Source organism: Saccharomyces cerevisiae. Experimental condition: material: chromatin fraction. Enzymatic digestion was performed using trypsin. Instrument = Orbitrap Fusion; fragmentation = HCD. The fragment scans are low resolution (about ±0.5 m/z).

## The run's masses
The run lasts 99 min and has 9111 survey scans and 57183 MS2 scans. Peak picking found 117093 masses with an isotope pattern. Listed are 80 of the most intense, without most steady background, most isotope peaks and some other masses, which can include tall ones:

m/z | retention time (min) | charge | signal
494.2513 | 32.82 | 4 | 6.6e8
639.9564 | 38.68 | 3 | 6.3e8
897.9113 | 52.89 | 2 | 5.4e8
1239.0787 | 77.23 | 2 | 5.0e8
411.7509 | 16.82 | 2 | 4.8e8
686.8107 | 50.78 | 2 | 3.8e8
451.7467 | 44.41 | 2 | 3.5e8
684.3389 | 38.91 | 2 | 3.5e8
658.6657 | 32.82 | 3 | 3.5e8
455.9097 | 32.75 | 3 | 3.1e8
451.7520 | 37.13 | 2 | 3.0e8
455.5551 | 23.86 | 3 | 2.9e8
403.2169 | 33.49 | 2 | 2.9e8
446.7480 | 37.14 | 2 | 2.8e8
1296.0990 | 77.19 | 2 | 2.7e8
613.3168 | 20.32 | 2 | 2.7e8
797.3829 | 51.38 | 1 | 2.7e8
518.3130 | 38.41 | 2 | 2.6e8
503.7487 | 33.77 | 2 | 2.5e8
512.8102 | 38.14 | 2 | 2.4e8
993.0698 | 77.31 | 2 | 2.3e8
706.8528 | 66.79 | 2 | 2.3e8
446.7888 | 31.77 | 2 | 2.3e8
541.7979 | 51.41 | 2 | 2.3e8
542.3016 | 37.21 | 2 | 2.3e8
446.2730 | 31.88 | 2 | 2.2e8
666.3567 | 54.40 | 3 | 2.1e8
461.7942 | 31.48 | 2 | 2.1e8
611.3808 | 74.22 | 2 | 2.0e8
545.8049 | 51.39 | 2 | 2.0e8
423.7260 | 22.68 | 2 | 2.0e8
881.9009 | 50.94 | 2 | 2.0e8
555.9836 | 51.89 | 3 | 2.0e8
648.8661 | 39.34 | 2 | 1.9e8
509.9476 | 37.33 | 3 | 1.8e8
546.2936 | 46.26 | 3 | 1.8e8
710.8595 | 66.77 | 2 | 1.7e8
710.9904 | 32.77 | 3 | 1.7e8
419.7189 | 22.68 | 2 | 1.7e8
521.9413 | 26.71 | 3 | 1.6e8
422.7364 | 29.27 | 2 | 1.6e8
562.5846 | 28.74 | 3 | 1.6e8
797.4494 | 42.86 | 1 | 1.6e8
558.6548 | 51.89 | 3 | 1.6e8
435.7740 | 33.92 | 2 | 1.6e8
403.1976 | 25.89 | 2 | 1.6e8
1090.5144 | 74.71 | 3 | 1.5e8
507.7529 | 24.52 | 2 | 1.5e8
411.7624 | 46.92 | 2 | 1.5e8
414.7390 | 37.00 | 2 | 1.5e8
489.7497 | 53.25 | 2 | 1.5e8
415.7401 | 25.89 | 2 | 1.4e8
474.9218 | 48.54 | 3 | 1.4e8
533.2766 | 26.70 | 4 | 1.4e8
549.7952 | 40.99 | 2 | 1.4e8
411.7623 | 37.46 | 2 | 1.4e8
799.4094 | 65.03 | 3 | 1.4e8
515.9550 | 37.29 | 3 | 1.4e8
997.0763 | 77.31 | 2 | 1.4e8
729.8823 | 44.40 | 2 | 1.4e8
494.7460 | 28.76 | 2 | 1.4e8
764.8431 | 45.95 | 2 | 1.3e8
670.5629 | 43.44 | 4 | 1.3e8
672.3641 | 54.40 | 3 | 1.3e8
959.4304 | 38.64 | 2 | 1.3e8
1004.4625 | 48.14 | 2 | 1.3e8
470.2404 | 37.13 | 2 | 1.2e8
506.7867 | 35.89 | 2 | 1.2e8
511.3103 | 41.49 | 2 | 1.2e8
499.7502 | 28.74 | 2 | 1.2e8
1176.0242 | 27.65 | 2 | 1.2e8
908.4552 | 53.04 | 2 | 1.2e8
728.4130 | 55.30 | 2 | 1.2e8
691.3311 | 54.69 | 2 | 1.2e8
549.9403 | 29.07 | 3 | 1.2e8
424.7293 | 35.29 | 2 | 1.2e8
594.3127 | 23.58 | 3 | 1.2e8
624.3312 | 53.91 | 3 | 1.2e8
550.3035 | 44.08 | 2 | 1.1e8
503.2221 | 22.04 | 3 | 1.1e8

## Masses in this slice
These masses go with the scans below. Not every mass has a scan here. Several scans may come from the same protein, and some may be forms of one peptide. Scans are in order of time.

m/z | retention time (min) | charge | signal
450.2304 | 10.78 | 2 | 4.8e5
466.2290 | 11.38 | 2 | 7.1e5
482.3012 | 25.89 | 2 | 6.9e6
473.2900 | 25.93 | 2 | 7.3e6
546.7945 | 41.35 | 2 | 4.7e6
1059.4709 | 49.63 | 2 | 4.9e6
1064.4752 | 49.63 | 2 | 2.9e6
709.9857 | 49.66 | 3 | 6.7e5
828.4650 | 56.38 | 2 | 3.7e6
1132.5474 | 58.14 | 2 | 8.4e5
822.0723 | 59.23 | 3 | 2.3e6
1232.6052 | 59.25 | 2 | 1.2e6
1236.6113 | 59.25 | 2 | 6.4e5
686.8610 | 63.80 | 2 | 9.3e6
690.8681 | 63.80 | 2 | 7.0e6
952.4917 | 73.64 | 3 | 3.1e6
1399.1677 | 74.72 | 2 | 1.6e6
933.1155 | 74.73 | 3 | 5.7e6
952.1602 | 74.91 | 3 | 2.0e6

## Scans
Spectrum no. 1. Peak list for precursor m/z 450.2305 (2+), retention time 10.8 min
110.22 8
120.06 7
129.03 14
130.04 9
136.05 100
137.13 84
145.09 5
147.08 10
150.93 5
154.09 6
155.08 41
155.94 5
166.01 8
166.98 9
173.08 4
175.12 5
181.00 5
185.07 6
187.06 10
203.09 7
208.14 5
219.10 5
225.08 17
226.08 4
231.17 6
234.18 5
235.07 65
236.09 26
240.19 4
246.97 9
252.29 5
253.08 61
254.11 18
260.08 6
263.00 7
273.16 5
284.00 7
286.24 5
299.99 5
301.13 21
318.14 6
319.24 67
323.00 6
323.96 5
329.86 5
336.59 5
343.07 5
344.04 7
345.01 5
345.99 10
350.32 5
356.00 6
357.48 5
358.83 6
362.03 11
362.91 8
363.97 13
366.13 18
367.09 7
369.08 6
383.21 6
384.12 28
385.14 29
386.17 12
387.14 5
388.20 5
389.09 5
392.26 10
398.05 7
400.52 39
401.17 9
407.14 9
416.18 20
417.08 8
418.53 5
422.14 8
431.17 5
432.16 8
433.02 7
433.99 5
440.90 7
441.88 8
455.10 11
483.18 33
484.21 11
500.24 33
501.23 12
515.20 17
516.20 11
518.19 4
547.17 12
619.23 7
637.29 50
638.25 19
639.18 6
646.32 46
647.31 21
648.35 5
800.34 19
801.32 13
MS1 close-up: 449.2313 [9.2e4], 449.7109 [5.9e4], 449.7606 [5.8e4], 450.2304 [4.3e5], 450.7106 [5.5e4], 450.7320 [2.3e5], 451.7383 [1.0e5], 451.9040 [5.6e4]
Putative peptide: VYHDMVK[Label:13C(6)15N(2)], probability 99%
Peak identities: imm Y 136.05, y1 155.08, a2 235.07, y5^2+ 319.24, y3 385.14, y6^2+ 400.52, y4-NH3 483.18, y4-NH3 iso1 484.21, y4 500.24, y4 iso1 501.23, b4 515.20, y5 637.29, y5 iso1 638.25, b5 646.32, b5 iso1 647.31, y6 800.34, y6 iso1 801.32

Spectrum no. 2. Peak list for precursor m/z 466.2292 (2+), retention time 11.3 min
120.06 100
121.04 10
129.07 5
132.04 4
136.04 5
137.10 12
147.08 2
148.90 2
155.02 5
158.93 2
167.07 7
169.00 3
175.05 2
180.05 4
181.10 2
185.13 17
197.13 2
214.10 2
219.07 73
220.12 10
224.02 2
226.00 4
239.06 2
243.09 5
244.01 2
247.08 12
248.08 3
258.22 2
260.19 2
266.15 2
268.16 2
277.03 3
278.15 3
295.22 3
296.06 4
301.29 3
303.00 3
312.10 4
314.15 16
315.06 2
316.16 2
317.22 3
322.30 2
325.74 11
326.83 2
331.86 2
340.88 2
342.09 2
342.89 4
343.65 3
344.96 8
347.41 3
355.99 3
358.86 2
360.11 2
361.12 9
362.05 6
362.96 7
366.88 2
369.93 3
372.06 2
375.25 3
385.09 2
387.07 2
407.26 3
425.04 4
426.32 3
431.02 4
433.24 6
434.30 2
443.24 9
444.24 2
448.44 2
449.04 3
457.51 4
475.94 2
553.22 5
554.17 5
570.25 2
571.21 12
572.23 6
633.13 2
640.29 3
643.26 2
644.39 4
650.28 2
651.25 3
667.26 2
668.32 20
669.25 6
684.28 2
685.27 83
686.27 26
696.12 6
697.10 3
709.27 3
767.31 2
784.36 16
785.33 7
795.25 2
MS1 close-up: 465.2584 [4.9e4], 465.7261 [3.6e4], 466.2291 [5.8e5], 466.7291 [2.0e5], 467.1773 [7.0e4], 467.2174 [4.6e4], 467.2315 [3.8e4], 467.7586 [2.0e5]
Putative peptide: FVNQEER[Label:13C(6)15N(4)], probability 99%
Peak identities: y1-H2O 167.07, y1 185.13, a2 219.07, b2 247.08, y2 314.15, b3 361.12, y3 443.24, y3 iso1 444.24, y4-H2O 553.22, y4 571.21, y5-H2O 667.26, y5-NH3 668.32, y5-NH3 iso1 669.25, y5 685.27, y5 iso1 686.27, y6-NH3 767.31, y6 784.36, y6 iso1 785.33

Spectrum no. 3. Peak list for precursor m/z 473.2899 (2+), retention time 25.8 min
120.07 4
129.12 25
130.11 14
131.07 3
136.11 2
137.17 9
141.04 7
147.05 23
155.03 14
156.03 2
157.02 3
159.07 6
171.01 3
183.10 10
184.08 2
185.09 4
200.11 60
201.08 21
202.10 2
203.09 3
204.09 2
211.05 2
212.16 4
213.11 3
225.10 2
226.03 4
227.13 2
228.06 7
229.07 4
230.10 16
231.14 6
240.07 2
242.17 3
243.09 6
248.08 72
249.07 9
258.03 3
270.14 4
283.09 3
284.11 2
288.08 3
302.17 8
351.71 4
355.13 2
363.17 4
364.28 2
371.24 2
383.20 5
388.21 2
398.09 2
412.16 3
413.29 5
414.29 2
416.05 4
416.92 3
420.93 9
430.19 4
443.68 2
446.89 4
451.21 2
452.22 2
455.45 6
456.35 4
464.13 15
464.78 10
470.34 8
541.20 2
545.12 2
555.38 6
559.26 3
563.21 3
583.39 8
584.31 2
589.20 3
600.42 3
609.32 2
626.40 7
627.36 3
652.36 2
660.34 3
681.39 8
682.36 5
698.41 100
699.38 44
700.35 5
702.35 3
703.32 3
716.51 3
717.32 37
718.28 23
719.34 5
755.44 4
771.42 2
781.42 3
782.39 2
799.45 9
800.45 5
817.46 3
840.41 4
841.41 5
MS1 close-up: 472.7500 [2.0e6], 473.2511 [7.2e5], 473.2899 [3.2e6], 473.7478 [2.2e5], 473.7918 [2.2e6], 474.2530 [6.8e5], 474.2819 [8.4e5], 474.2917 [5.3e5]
Putative peptide: RLLSIDTK, probability 99%
Peak identities: a1 or y1-H2O 129.12, y1 147.05, y2-H2O 230.10, a2 242.17, y2 248.08, b2 270.14, y3 363.17, b3 383.20, precursor-H2O^2+ 464.13, b4 470.34, y5 563.21, b5 583.39, b5 iso1 584.31, b6-NH3 681.39, b6-NH3 iso1 682.36, b6 698.41, b6 iso1 699.38, b7-H2O 781.42, b7 799.45, b7 iso1 800.45

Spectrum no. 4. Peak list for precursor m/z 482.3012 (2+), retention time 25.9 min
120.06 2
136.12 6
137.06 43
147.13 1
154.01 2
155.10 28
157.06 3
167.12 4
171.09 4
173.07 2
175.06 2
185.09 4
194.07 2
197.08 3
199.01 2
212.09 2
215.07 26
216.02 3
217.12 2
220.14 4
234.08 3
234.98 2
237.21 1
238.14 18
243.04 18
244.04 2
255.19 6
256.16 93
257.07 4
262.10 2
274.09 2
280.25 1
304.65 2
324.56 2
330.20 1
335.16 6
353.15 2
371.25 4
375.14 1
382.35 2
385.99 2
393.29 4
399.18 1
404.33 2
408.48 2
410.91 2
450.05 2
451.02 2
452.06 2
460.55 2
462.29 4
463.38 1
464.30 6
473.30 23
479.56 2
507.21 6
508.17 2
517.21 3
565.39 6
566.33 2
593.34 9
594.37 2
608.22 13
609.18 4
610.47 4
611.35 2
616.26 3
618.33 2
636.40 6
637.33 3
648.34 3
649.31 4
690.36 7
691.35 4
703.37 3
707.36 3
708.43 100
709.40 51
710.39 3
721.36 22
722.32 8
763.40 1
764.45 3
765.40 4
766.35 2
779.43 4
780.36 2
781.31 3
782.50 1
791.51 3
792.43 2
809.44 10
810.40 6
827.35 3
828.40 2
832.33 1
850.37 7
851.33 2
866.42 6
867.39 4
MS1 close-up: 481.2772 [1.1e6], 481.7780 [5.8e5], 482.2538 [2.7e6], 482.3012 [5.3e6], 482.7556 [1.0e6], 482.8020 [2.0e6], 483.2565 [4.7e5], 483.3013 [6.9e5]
Putative peptide: R[Label:13C(6)15N(4)]LLSIDTK[Label:13C(6)15N(2)], probability 99%
Peak identities: y1-H2O 137.06, y1 155.10, y2-H2O 238.14, y4^2+ 243.04, y2 256.16, y3 371.25, b3 393.29, b4-H2O 462.29, b4-H2O iso1 463.38, precursor-H2O^2+ 473.30, a5 565.39, b5 593.34, b5 iso1 594.37, b6-H2O 690.36, b6 708.43, b6 iso1 709.40, y7-H2O 779.43, b7-H2O 791.51, b7 809.44, b7 iso1 810.40

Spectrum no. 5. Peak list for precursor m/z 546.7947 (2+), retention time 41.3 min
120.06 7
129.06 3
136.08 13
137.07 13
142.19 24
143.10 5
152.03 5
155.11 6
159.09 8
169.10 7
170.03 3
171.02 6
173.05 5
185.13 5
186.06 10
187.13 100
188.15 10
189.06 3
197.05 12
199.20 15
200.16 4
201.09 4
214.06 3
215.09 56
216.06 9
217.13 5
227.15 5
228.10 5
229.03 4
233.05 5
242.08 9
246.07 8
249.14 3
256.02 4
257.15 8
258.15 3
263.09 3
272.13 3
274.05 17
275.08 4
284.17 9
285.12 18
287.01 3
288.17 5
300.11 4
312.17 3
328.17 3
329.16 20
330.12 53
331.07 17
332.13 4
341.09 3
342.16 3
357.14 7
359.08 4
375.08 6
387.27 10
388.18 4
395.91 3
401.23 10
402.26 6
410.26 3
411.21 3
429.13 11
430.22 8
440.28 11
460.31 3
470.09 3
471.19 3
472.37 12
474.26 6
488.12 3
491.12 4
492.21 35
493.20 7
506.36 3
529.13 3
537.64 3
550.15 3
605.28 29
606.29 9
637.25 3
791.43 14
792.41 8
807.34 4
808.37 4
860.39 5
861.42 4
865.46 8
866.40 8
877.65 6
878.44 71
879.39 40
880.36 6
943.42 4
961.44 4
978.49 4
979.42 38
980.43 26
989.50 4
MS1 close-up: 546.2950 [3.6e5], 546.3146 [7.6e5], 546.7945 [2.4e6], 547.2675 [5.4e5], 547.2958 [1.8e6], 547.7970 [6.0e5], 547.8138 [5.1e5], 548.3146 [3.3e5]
Putative peptide: ITSWIYSSK[Label:13C(6)15N(2)], probability 99%
Peak identities: imm Y 136.08, y1-H2O 137.07, y1 155.11, imm W 159.09, a2 187.13, b2-H2O 197.05, b2 215.09, y2 242.08, a3 274.05, b3-H2O 284.17, b3-NH3 285.12, y3-NH3 312.17, y3 329.16, y6-H2O^2+ 387.27, y4-H2O 474.26, b4 488.12, y4 492.21, y4 iso1 493.20, y5 605.28, y5 iso1 606.29, y6 791.43, y6 iso1 792.41, y7-H2O 860.39, y7 878.44, y7 iso1 879.39, y8-H2O 961.44, y8 979.42, y8 iso1 980.43

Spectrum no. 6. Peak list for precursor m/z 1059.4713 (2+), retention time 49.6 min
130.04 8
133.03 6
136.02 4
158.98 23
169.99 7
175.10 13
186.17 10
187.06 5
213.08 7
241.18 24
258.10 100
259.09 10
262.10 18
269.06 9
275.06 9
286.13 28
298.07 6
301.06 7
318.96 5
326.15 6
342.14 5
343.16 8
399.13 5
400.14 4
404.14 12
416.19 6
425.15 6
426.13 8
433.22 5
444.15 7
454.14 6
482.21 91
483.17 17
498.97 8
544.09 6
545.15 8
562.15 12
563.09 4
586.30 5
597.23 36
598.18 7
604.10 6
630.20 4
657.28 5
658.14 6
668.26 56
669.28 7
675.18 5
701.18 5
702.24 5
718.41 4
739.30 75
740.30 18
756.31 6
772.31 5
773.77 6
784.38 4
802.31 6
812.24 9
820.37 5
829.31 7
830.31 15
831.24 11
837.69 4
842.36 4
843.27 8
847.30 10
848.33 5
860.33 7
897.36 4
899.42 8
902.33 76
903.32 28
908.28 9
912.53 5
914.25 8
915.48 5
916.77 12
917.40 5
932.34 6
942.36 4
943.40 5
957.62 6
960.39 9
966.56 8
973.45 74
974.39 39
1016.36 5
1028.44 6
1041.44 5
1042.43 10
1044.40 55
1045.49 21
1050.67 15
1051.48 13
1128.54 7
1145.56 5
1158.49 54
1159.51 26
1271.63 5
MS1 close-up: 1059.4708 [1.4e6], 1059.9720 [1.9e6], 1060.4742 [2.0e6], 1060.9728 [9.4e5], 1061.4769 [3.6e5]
Putative peptide: WVGTC[Carbamidomethyl]NELNAAYAADGYSR, probability 99%
Peak identities: imm Y 136.02, y1 175.10, a2 258.10, y2 262.10, b2-NH3 269.06, b2 286.13, b3 343.16, a4 416.19, y3 425.15, b4-H2O 426.13, b4 444.15, y4 482.21, y4 iso1 483.17, b5-H2O 586.30, y5 597.23, y5 iso1 598.18, y6 668.26, y6 iso1 669.28, b6-NH3 701.18, b6 718.41, y7 739.30, y7 iso1 740.30, b7-H2O 829.31, b7-NH3 830.31, b7 847.30, b7 iso1 848.33, y8 902.33, y8 iso1 903.32, y17^2+ 916.77, a8 932.34, b8-H2O 942.36, b8-NH3 943.40, b8 960.39, y9 973.45, y9 iso1 974.39, y10 1044.40, y10 iso1 1045.49, precursor-H2O^2+ 1050.67, b10-NH3 1128.54, b10 1145.56, y11 1158.49, y11 iso1 1159.51, y12 1271.63

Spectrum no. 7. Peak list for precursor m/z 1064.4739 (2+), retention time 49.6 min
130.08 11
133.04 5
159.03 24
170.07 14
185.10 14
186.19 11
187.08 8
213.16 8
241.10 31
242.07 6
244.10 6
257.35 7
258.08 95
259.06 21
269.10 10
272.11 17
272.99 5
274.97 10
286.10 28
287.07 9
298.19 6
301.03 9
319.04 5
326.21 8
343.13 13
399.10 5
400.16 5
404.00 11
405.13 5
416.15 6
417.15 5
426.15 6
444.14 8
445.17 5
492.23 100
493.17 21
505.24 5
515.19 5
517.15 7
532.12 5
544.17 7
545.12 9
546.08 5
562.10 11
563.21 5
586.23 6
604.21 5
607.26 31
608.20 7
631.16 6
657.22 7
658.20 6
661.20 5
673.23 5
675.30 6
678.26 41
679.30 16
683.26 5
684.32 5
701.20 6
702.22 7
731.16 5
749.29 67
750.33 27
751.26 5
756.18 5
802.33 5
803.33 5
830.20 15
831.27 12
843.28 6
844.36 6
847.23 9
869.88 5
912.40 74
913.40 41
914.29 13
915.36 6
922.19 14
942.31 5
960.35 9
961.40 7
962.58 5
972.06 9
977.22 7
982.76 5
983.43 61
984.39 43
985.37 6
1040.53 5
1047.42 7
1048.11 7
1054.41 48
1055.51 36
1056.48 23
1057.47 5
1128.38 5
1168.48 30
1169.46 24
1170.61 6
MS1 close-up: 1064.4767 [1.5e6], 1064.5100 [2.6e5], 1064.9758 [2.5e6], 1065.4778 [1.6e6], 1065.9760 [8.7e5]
Relative to scan 6, the neutral mass is about 10.01 Da heavier. Recurring here: scan 6's b2, b3, b4, b7 and b8. Shifted by that mass: that scan's y1 to 185.10, y2 to 272.11, y4 to 492.23, y5 to 607.26, y6 to 678.26.
Putative peptide: WVGTC[Carbamidomethyl]NELNAAYAADGYSR[Label:13C(6)15N(4)], probability 99%
Peak identities: y1 185.10, a2 258.08, b2-NH3 269.10, y2 272.11, b2 286.10, b3 343.13, a4 416.15, b4-H2O 426.15, b4 444.14, y4 492.23, y4 iso1 493.17, b5-H2O 586.23, b5 604.21, y5 607.26, y5 iso1 608.20, y6-NH3 661.20, y6 678.26, y6 iso1 679.30, b6-NH3 701.20, y7 749.29, y7 iso1 750.33, b7-NH3 830.20, b7 847.23, y8 912.40, y8 iso1 913.40, y17^2+ 922.19, b8-H2O 942.31, b8 960.35, b8 iso1 961.40, y9 983.43, y9 iso1 984.39, y10 1054.41, b10-NH3 1128.38, y11 1168.48, y11 iso1 1169.46

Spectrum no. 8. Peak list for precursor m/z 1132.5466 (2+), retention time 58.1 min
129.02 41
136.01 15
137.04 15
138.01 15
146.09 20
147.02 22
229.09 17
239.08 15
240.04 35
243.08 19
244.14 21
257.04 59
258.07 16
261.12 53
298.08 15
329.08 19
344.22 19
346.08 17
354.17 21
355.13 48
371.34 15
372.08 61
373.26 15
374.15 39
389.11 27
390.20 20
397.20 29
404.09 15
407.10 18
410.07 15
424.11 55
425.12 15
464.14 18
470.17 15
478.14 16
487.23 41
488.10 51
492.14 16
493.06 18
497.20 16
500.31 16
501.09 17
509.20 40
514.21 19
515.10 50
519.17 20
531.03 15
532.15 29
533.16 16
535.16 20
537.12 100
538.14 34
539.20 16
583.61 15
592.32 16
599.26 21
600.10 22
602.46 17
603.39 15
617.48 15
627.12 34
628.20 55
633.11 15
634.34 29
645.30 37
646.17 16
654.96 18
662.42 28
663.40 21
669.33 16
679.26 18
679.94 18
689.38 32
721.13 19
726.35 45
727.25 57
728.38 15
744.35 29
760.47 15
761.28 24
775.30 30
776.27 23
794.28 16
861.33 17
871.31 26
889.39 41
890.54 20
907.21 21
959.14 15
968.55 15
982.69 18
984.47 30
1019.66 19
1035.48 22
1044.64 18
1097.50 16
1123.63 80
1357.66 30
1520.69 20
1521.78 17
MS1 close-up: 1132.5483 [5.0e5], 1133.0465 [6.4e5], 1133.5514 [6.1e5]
Putative peptide: QQDC[Carbamidomethyl]IVYPSENQLSDIINK, probability 99%
Peak identities: y1-H2O 129.02, imm Y 136.01, y1 147.02, a2 229.09, b2-H2O 239.08, b2-NH3 240.04, y2-H2O 243.08, b2 257.04, y2 261.12, b3-H2O 354.17, b3-NH3 355.13, b3 372.08, b3 iso1 373.26, y3 374.15, y4 487.23, b4-NH3 515.10, b4 532.15, b5-H2O 627.12, b5-NH3 628.20, b5 645.30, b5 iso1 646.17, y12^2+ 679.26, y6 689.38, b6-H2O 726.35, b6-NH3 727.25, b6-NH3 iso1 728.38, b6 744.35, b7-H2O 889.39, b7-H2O iso1 890.54, b7 907.21, y9 1044.64, precursor-H2O^2+ 1123.63, y12 1357.66, y13 1520.69, y13 iso1 1521.78

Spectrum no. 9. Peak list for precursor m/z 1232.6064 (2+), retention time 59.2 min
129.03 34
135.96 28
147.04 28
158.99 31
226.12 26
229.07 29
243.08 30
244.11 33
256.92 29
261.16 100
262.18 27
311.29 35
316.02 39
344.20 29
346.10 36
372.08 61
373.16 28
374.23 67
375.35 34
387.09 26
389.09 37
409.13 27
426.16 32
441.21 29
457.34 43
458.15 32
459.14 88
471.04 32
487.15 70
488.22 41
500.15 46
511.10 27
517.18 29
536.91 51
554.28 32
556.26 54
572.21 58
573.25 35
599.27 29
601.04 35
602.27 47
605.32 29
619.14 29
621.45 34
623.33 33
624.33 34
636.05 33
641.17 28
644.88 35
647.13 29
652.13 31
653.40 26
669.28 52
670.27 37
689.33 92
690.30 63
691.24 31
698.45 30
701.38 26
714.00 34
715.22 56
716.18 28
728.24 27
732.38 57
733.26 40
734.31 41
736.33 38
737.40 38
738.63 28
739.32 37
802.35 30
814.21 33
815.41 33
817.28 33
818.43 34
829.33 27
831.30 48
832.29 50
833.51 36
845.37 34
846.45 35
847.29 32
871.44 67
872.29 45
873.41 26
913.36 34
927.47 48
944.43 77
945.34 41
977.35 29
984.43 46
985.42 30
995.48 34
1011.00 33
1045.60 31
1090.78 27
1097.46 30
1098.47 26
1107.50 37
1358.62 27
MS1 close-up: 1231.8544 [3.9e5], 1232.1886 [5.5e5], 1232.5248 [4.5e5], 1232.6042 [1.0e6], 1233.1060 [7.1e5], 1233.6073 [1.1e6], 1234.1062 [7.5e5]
Against scan 8, this peptide measures about 200.12 Da heavier. Shared peaks include scan 8's y1, y2, y3 and y6. Moved by the same mass: that scan's b2 to 457.34 (b4 here), b3 to 572.21 (b5 here), b4 to 732.38 (b6 here), b5 to 845.37 (b7 here), b6 to 944.43 (b8 here).
Putative peptide: ISQQDC[Carbamidomethyl]IVYPSENQLSDIINK, probability 99%
Peak identities: imm Y 135.96, y1 147.04, y2-H2O 243.08, y2 261.16, y3 374.23, b4 457.34, b5-H2O 554.28, b5 572.21, y5 602.27, y6 689.33, b6-NH3 715.22, b6-NH3 iso1 716.18, b6 732.38, y7 802.35, b7 845.37, b8 944.43, b8 iso1 945.34, b9 1107.50

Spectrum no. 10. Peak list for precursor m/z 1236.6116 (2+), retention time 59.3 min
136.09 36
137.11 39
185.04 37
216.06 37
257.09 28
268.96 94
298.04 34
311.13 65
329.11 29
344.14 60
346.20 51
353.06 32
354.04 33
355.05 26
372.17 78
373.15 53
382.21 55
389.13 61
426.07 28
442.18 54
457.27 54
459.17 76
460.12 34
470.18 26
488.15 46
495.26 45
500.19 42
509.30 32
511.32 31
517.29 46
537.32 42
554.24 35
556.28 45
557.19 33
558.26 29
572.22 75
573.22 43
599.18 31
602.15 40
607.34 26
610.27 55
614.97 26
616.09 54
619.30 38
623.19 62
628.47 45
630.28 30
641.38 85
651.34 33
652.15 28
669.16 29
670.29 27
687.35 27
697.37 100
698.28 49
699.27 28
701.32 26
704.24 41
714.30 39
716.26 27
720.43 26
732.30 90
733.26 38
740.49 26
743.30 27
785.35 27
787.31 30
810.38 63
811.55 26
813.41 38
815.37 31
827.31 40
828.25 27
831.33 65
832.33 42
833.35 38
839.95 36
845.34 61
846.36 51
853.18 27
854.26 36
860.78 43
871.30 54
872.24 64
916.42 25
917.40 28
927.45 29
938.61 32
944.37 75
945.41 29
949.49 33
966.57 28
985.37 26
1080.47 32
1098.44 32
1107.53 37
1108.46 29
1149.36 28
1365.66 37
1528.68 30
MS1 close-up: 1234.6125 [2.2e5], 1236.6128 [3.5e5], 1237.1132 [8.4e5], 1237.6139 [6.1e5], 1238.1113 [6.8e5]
Compared with scan 9, the neutral mass is about 8.01 Da heavier. Recurring here: that scan's b4, b5, b6, b7, b8 and b9. Shifted by that mass: that scan's y3 to 382.21, y5 to 610.27, y6 to 697.37, y7 to 810.38.
Putative peptide: ISQQDC[Carbamidomethyl]IVYPSENQLSDIINK[Label:13C(6)15N(2)], probability 99%
Peak identities: imm Y 136.09, y1-H2O 137.11, b3-H2O 311.13, b3 329.11, y3 382.21, b4 457.27, y4 495.26, b5-H2O 554.24, b5 572.22, y5 610.27, y6 697.37, y6 iso1 698.28, b6 732.30, b6 iso1 733.26, y7 810.38, y7 iso1 811.55, b7-H2O 827.31, b7 845.34, a8 916.42, b8-NH3 927.45, y8 938.61, b8 944.37, b8 iso1 945.41, b9 1107.53, b9 iso1 1108.46, y12 1365.66, y13 1528.68

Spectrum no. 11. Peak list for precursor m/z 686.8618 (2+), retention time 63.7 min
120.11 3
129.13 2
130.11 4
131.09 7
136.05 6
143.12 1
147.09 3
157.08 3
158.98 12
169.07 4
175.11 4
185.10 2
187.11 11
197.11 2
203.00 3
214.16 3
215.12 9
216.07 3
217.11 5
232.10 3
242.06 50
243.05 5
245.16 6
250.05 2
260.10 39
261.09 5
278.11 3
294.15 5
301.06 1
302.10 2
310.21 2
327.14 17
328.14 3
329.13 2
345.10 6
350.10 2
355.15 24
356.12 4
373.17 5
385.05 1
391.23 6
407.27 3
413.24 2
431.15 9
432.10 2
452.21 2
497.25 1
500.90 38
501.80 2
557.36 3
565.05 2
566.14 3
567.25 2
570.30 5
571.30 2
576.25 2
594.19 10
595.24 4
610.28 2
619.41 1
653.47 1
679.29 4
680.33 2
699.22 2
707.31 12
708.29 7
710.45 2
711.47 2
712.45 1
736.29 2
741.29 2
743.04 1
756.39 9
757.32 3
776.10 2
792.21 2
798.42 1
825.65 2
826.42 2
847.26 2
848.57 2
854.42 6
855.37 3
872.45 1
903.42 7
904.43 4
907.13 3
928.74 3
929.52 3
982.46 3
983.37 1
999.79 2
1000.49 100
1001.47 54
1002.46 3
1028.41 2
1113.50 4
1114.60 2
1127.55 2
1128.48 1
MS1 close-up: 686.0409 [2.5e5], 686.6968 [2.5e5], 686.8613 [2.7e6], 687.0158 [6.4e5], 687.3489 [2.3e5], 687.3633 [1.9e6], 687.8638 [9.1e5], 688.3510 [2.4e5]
Putative peptide: SATIPFGEYIFK, probability 99%
Peak identities: imm F 120.11, y1-NH3 130.11, a2 131.09, imm Y 136.05, y1 147.09, b2 158.98, a3 232.10, b3-H2O 242.06, b3 260.10, y2 294.15, a4 345.10, b4-H2O 355.15, b4 373.17, y3 407.27, y8^2+ 500.90, y9^2+ 557.36, y4 570.30, y4 iso1 571.30, y6 756.39, y6 iso1 757.32, y7 903.42, y7 iso1 904.43, y8-H2O 982.46, y8-H2O iso1 983.37, y8 1000.49, y8 iso1 1001.47, y9 1113.50, y9 iso1 1114.60

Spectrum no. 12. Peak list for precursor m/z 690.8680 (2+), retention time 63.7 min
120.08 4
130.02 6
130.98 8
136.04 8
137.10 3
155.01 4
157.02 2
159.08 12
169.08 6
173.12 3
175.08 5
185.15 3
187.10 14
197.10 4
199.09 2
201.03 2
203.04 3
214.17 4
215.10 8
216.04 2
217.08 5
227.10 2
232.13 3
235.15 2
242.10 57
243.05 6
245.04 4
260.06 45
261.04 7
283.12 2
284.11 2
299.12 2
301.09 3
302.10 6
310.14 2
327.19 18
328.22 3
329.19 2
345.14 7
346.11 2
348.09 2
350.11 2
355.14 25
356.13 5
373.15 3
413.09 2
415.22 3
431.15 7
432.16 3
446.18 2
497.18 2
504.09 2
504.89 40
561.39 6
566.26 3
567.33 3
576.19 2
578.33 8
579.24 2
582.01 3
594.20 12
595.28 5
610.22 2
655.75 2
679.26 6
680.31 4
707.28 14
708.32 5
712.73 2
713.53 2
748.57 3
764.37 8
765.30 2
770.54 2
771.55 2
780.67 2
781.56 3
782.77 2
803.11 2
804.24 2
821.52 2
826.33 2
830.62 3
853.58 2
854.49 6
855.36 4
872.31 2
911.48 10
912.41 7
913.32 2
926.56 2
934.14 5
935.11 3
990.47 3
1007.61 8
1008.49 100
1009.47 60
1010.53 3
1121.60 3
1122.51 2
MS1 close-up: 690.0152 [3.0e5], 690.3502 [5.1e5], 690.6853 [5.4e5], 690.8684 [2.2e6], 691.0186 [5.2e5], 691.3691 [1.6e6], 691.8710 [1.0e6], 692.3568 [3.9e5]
Compared with scan 11, this peptide measures about 8.01 Da heavier. The peaks in common include that scan's b2, b3 and b4. Shifted by that mass: that scan's y1 to 155.01, y2 to 302.10, y3 to 415.22, y4 to 578.33, y6 to 764.37.
Putative peptide: SATIPFGEYIFK[Label:13C(6)15N(2)], probability 99%
Peak identities: imm F 120.08, a2 130.98, imm Y 136.04, y1 155.01, b2 159.08, a3 232.13, b3-H2O 242.10, b3 260.06, y2 302.10, a4 345.14, b4-H2O 355.14, b4-H2O iso1 356.13, b4 373.15, y3 415.22, y8^2+ 504.89, y4 578.33, y4 iso1 579.24, y5 707.28, y5 iso1 708.32, y6 764.37, y6 iso1 765.30, y7 911.48, y7 iso1 912.41, y8-H2O 990.47, y8 1008.49, y8 iso1 1009.47, y9 1121.60, y9 iso1 1122.51

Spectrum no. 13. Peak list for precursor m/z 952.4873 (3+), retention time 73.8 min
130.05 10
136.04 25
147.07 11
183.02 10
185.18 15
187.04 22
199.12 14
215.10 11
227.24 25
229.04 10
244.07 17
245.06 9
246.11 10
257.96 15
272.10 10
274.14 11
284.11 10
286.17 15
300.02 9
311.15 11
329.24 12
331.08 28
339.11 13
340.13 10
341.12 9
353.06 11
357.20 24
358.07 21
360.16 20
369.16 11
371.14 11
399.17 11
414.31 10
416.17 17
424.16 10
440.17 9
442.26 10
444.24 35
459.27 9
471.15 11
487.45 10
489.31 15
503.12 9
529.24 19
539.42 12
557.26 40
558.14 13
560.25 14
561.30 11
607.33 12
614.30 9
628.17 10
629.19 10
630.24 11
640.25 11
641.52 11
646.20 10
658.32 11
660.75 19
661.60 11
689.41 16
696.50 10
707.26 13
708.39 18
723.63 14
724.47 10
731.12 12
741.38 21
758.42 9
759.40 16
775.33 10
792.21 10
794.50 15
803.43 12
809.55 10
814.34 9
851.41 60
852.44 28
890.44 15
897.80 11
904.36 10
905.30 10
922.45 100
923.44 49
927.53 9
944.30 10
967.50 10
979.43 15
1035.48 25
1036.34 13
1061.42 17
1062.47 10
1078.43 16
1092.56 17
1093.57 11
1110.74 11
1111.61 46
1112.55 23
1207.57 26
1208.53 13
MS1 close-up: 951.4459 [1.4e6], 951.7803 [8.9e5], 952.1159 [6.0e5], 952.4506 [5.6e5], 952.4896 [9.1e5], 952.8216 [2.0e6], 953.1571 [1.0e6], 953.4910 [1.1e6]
Putative peptide: IGC[Carbamidomethyl]LITTYGVGELSALN[Deamidated]GIAGSFAENVK, probability 90%
Peak identities: y1-NH3 130.05, imm Y 136.04, y1 147.07, y2 246.11, b3 331.08, y3 360.16, b4 444.24, y4 489.31, b5 557.26, b5 iso1 558.14, y5 560.25, b6 658.32, y14^2+ 696.50, y6 707.26, b7-H2O 741.38, b7 759.40, y7 794.50, y8 851.41, y8 iso1 852.44, y9 or b8 922.45, y20^2+ or b19^2+ 967.50, b9 979.43, y10 1035.48, y10 iso1 1036.34, y11 1092.56, y11 iso1 1093.57, y12 1207.57, y12 iso1 1208.53

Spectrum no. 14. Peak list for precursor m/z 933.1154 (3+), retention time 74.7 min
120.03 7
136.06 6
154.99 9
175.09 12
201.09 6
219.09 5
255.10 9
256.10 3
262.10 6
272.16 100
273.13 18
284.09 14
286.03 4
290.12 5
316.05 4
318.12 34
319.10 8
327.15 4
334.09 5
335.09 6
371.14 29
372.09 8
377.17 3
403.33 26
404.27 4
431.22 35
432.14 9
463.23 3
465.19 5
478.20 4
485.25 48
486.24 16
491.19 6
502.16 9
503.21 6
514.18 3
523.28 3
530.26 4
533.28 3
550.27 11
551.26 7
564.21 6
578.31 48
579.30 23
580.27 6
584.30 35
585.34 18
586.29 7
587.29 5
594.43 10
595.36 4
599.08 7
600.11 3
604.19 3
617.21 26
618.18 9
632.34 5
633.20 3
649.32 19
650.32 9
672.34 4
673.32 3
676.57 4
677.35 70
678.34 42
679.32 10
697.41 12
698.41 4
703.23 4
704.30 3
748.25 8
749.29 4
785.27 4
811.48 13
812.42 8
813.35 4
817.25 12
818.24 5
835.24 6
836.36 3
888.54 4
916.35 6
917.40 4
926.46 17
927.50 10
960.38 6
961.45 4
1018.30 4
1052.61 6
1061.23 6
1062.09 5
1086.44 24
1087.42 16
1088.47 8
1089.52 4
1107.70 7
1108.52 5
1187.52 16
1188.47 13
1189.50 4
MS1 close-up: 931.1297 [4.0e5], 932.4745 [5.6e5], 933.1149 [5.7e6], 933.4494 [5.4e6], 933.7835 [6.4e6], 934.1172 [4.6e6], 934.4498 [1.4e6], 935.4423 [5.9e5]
Putative peptide: PGYIFVPADFADMSVTC[Carbamidomethyl]DNLVNVPR, probability 99%
Peak identities: imm F 120.03, imm Y 136.06, b2 154.99, y1 175.09, y2-NH3 255.10, y2 272.16, a3 290.12, b3 318.12, y3 371.14, y3 iso1 372.09, b4 431.22, b4 iso1 432.14, y4 485.25, y4 iso1 486.24, a5 550.27, b5 578.31, b5 iso1 579.30, y5 584.30, y5 iso1 585.34, y10^2+ 594.43, a6 649.32, b6 677.35, y6 697.41, y6 iso1 698.41, y7 811.48, y7 iso1 812.42, y8 926.46, y8 iso1 927.50, b9 960.38, b9 iso1 961.45, y9 1086.44, y9 iso1 1087.42, y10 1187.52, y10 iso1 1188.47

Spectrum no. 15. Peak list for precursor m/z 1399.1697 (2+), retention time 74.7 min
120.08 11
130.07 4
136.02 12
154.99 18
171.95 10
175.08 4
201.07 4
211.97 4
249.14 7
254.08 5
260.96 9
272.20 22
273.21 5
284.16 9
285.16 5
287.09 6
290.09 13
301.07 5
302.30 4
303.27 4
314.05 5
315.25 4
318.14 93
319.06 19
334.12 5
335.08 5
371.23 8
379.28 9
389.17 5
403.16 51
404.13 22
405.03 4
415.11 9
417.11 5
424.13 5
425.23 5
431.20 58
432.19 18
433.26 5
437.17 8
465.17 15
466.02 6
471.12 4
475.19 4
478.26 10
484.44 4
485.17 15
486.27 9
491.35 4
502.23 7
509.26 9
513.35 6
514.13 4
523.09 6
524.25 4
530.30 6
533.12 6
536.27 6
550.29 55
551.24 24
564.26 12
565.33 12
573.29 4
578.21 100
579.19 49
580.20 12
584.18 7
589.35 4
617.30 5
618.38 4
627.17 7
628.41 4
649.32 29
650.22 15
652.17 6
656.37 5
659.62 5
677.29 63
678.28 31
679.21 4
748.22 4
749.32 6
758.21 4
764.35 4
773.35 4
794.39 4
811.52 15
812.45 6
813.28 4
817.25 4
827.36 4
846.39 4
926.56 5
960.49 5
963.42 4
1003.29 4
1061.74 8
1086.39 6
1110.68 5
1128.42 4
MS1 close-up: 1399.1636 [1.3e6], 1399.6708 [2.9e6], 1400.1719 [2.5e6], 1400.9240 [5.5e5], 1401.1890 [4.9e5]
Same neutral mass as scan 14, in a different charge state and at about the same time. Shared peaks include that scan's b6, b9, y1, y2, y3, y4, y7 and y8.
Putative peptide: PGYIFVPADFADMSVTC[Carbamidomethyl]DNLVNVPR, probability 99%
Peak identities: imm F 120.08, imm Y 136.02, b2 154.99, y1 175.08, y2-H2O 254.08, y2 272.20, a3 290.09, b3 318.14, y3 371.23, a4 403.16, b4 431.20, b4 iso1 432.19, y4 485.17, a5 550.29, b5 578.21, b5 iso1 579.19, a6 649.32, b6 677.29, b6 iso1 678.28, y7-NH3 794.39, y7 811.52, y7 iso1 812.45, b8-H2O 827.36, y8 926.56, b9 960.49

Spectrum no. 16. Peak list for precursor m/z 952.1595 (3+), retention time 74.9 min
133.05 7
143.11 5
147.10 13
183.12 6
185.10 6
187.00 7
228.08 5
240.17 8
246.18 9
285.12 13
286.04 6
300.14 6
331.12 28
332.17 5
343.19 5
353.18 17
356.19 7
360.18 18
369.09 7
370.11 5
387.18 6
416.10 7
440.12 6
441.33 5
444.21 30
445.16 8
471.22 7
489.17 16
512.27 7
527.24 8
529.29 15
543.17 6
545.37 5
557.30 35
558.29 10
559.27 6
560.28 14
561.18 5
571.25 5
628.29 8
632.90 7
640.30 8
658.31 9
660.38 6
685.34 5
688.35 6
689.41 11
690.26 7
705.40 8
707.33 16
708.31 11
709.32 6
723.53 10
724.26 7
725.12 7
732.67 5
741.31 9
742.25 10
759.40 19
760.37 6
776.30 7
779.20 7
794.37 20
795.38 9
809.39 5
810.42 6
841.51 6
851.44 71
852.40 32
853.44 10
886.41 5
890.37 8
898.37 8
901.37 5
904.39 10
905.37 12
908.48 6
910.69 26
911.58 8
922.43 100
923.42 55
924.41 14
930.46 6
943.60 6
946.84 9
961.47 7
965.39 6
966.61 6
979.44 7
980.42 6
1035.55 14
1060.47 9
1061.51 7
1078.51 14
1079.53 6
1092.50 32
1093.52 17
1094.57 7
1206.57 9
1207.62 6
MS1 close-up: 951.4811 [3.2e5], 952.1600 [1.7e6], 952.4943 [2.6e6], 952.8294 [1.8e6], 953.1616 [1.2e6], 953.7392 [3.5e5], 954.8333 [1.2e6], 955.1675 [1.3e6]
Relative to scan 13, this peptide measures about 0.98 Da lighter. Shared peaks include that scan's y3, y4, y5, y6, y7, y8, y10 and y11.
Putative peptide: IGC[Carbamidomethyl]LITTYGVGELSALNGIAGSFAENVK, probability 99%
Peak identities: a2 143.11, y1 147.10, y2 246.18, b3 331.12, y3-NH3 343.19, y3 360.18, b4 444.21, b4 iso1 445.16, y4-H2O 471.22, y4 489.17, a5 529.29, b5 557.30, b5 iso1 558.29, y5 560.28, y5 iso1 561.18, b6-H2O 640.30, b6 658.31, y6-H2O or b13^2+ 689.41, y6 707.33, b7-H2O 741.31, b7 759.40, b7 iso1 760.37, y7 794.37, y7 iso1 795.38, y8 851.44, y8 iso1 852.40, b8-H2O or y9-H2O 904.39, y9-NH3 or b8-NH3 905.37, b18^2+ 910.69, y9 or b8 922.43, b9-H2O 961.47, b9 979.44, y10 1035.55, b10-H2O 1060.47, b10-H2O iso1 1061.51, b10 1078.51, b10 iso1 1079.53, y11 1092.50, y11 iso1 1093.52, y12 1206.57, y12 iso1 1207.62

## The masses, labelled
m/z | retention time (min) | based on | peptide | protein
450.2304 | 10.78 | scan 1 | VYHDMVK[Label:13C(6)15N(2)] | ARO10
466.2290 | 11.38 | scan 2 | FVNQEER[Label:13C(6)15N(4)] | ARO10
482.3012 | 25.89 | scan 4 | R[Label:13C(6)15N(4)]LLSIDTK[Label:13C(6)15N(2)] | ARO10
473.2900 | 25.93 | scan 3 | RLLSIDTK | ARO10
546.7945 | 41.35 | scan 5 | ITSWIYSSK[Label:13C(6)15N(2)] | ARO10
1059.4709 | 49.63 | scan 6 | WVGTC[Carbamidomethyl]NELNAAYAADGYSR | ARO10
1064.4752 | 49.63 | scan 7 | WVGTC[Carbamidomethyl]NELNAAYAADGYSR[Label:13C(6)15N(4)] | ARO10
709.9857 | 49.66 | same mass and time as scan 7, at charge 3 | WVGTC[Carbamidomethyl]NELNAAYAADGYSR[Label:13C(6)15N(4)] | ARO10
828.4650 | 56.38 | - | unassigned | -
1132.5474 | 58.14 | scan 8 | QQDC[Carbamidomethyl]IVYPSENQLSDIINK | ARO10
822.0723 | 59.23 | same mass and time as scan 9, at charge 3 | ISQQDC[Carbamidomethyl]IVYPSENQLSDIINK | ARO10
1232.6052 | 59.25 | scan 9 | ISQQDC[Carbamidomethyl]IVYPSENQLSDIINK | ARO10
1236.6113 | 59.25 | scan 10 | ISQQDC[Carbamidomethyl]IVYPSENQLSDIINK[Label:13C(6)15N(2)] | ARO10
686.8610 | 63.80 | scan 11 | SATIPFGEYIFK | ARO10
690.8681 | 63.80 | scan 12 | SATIPFGEYIFK[Label:13C(6)15N(2)] | ARO10
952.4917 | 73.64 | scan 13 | IGC[Carbamidomethyl]LITTYGVGELSALN[Deamidated]GIAGSFAENVK | ARO10
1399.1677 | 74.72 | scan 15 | PGYIFVPADFADMSVTC[Carbamidomethyl]DNLVNVPR | ARO10
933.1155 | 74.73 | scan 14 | PGYIFVPADFADMSVTC[Carbamidomethyl]DNLVNVPR | ARO10
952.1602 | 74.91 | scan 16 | IGC[Carbamidomethyl]LITTYGVGELSALNGIAGSFAENVK | ARO10

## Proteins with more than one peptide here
- Scans 1, 2, 3, 4, 5, 6, 7, 8, 9, 10, 11, 12, 13, 14, 15 and 16: 10 peptides of Transaminated amino acid decarboxylase (ARO10, Q06408). These scans cover residues 9-15, 22-41, 70-88, 93-120, 162-168 and 201-255 of its 635 residues.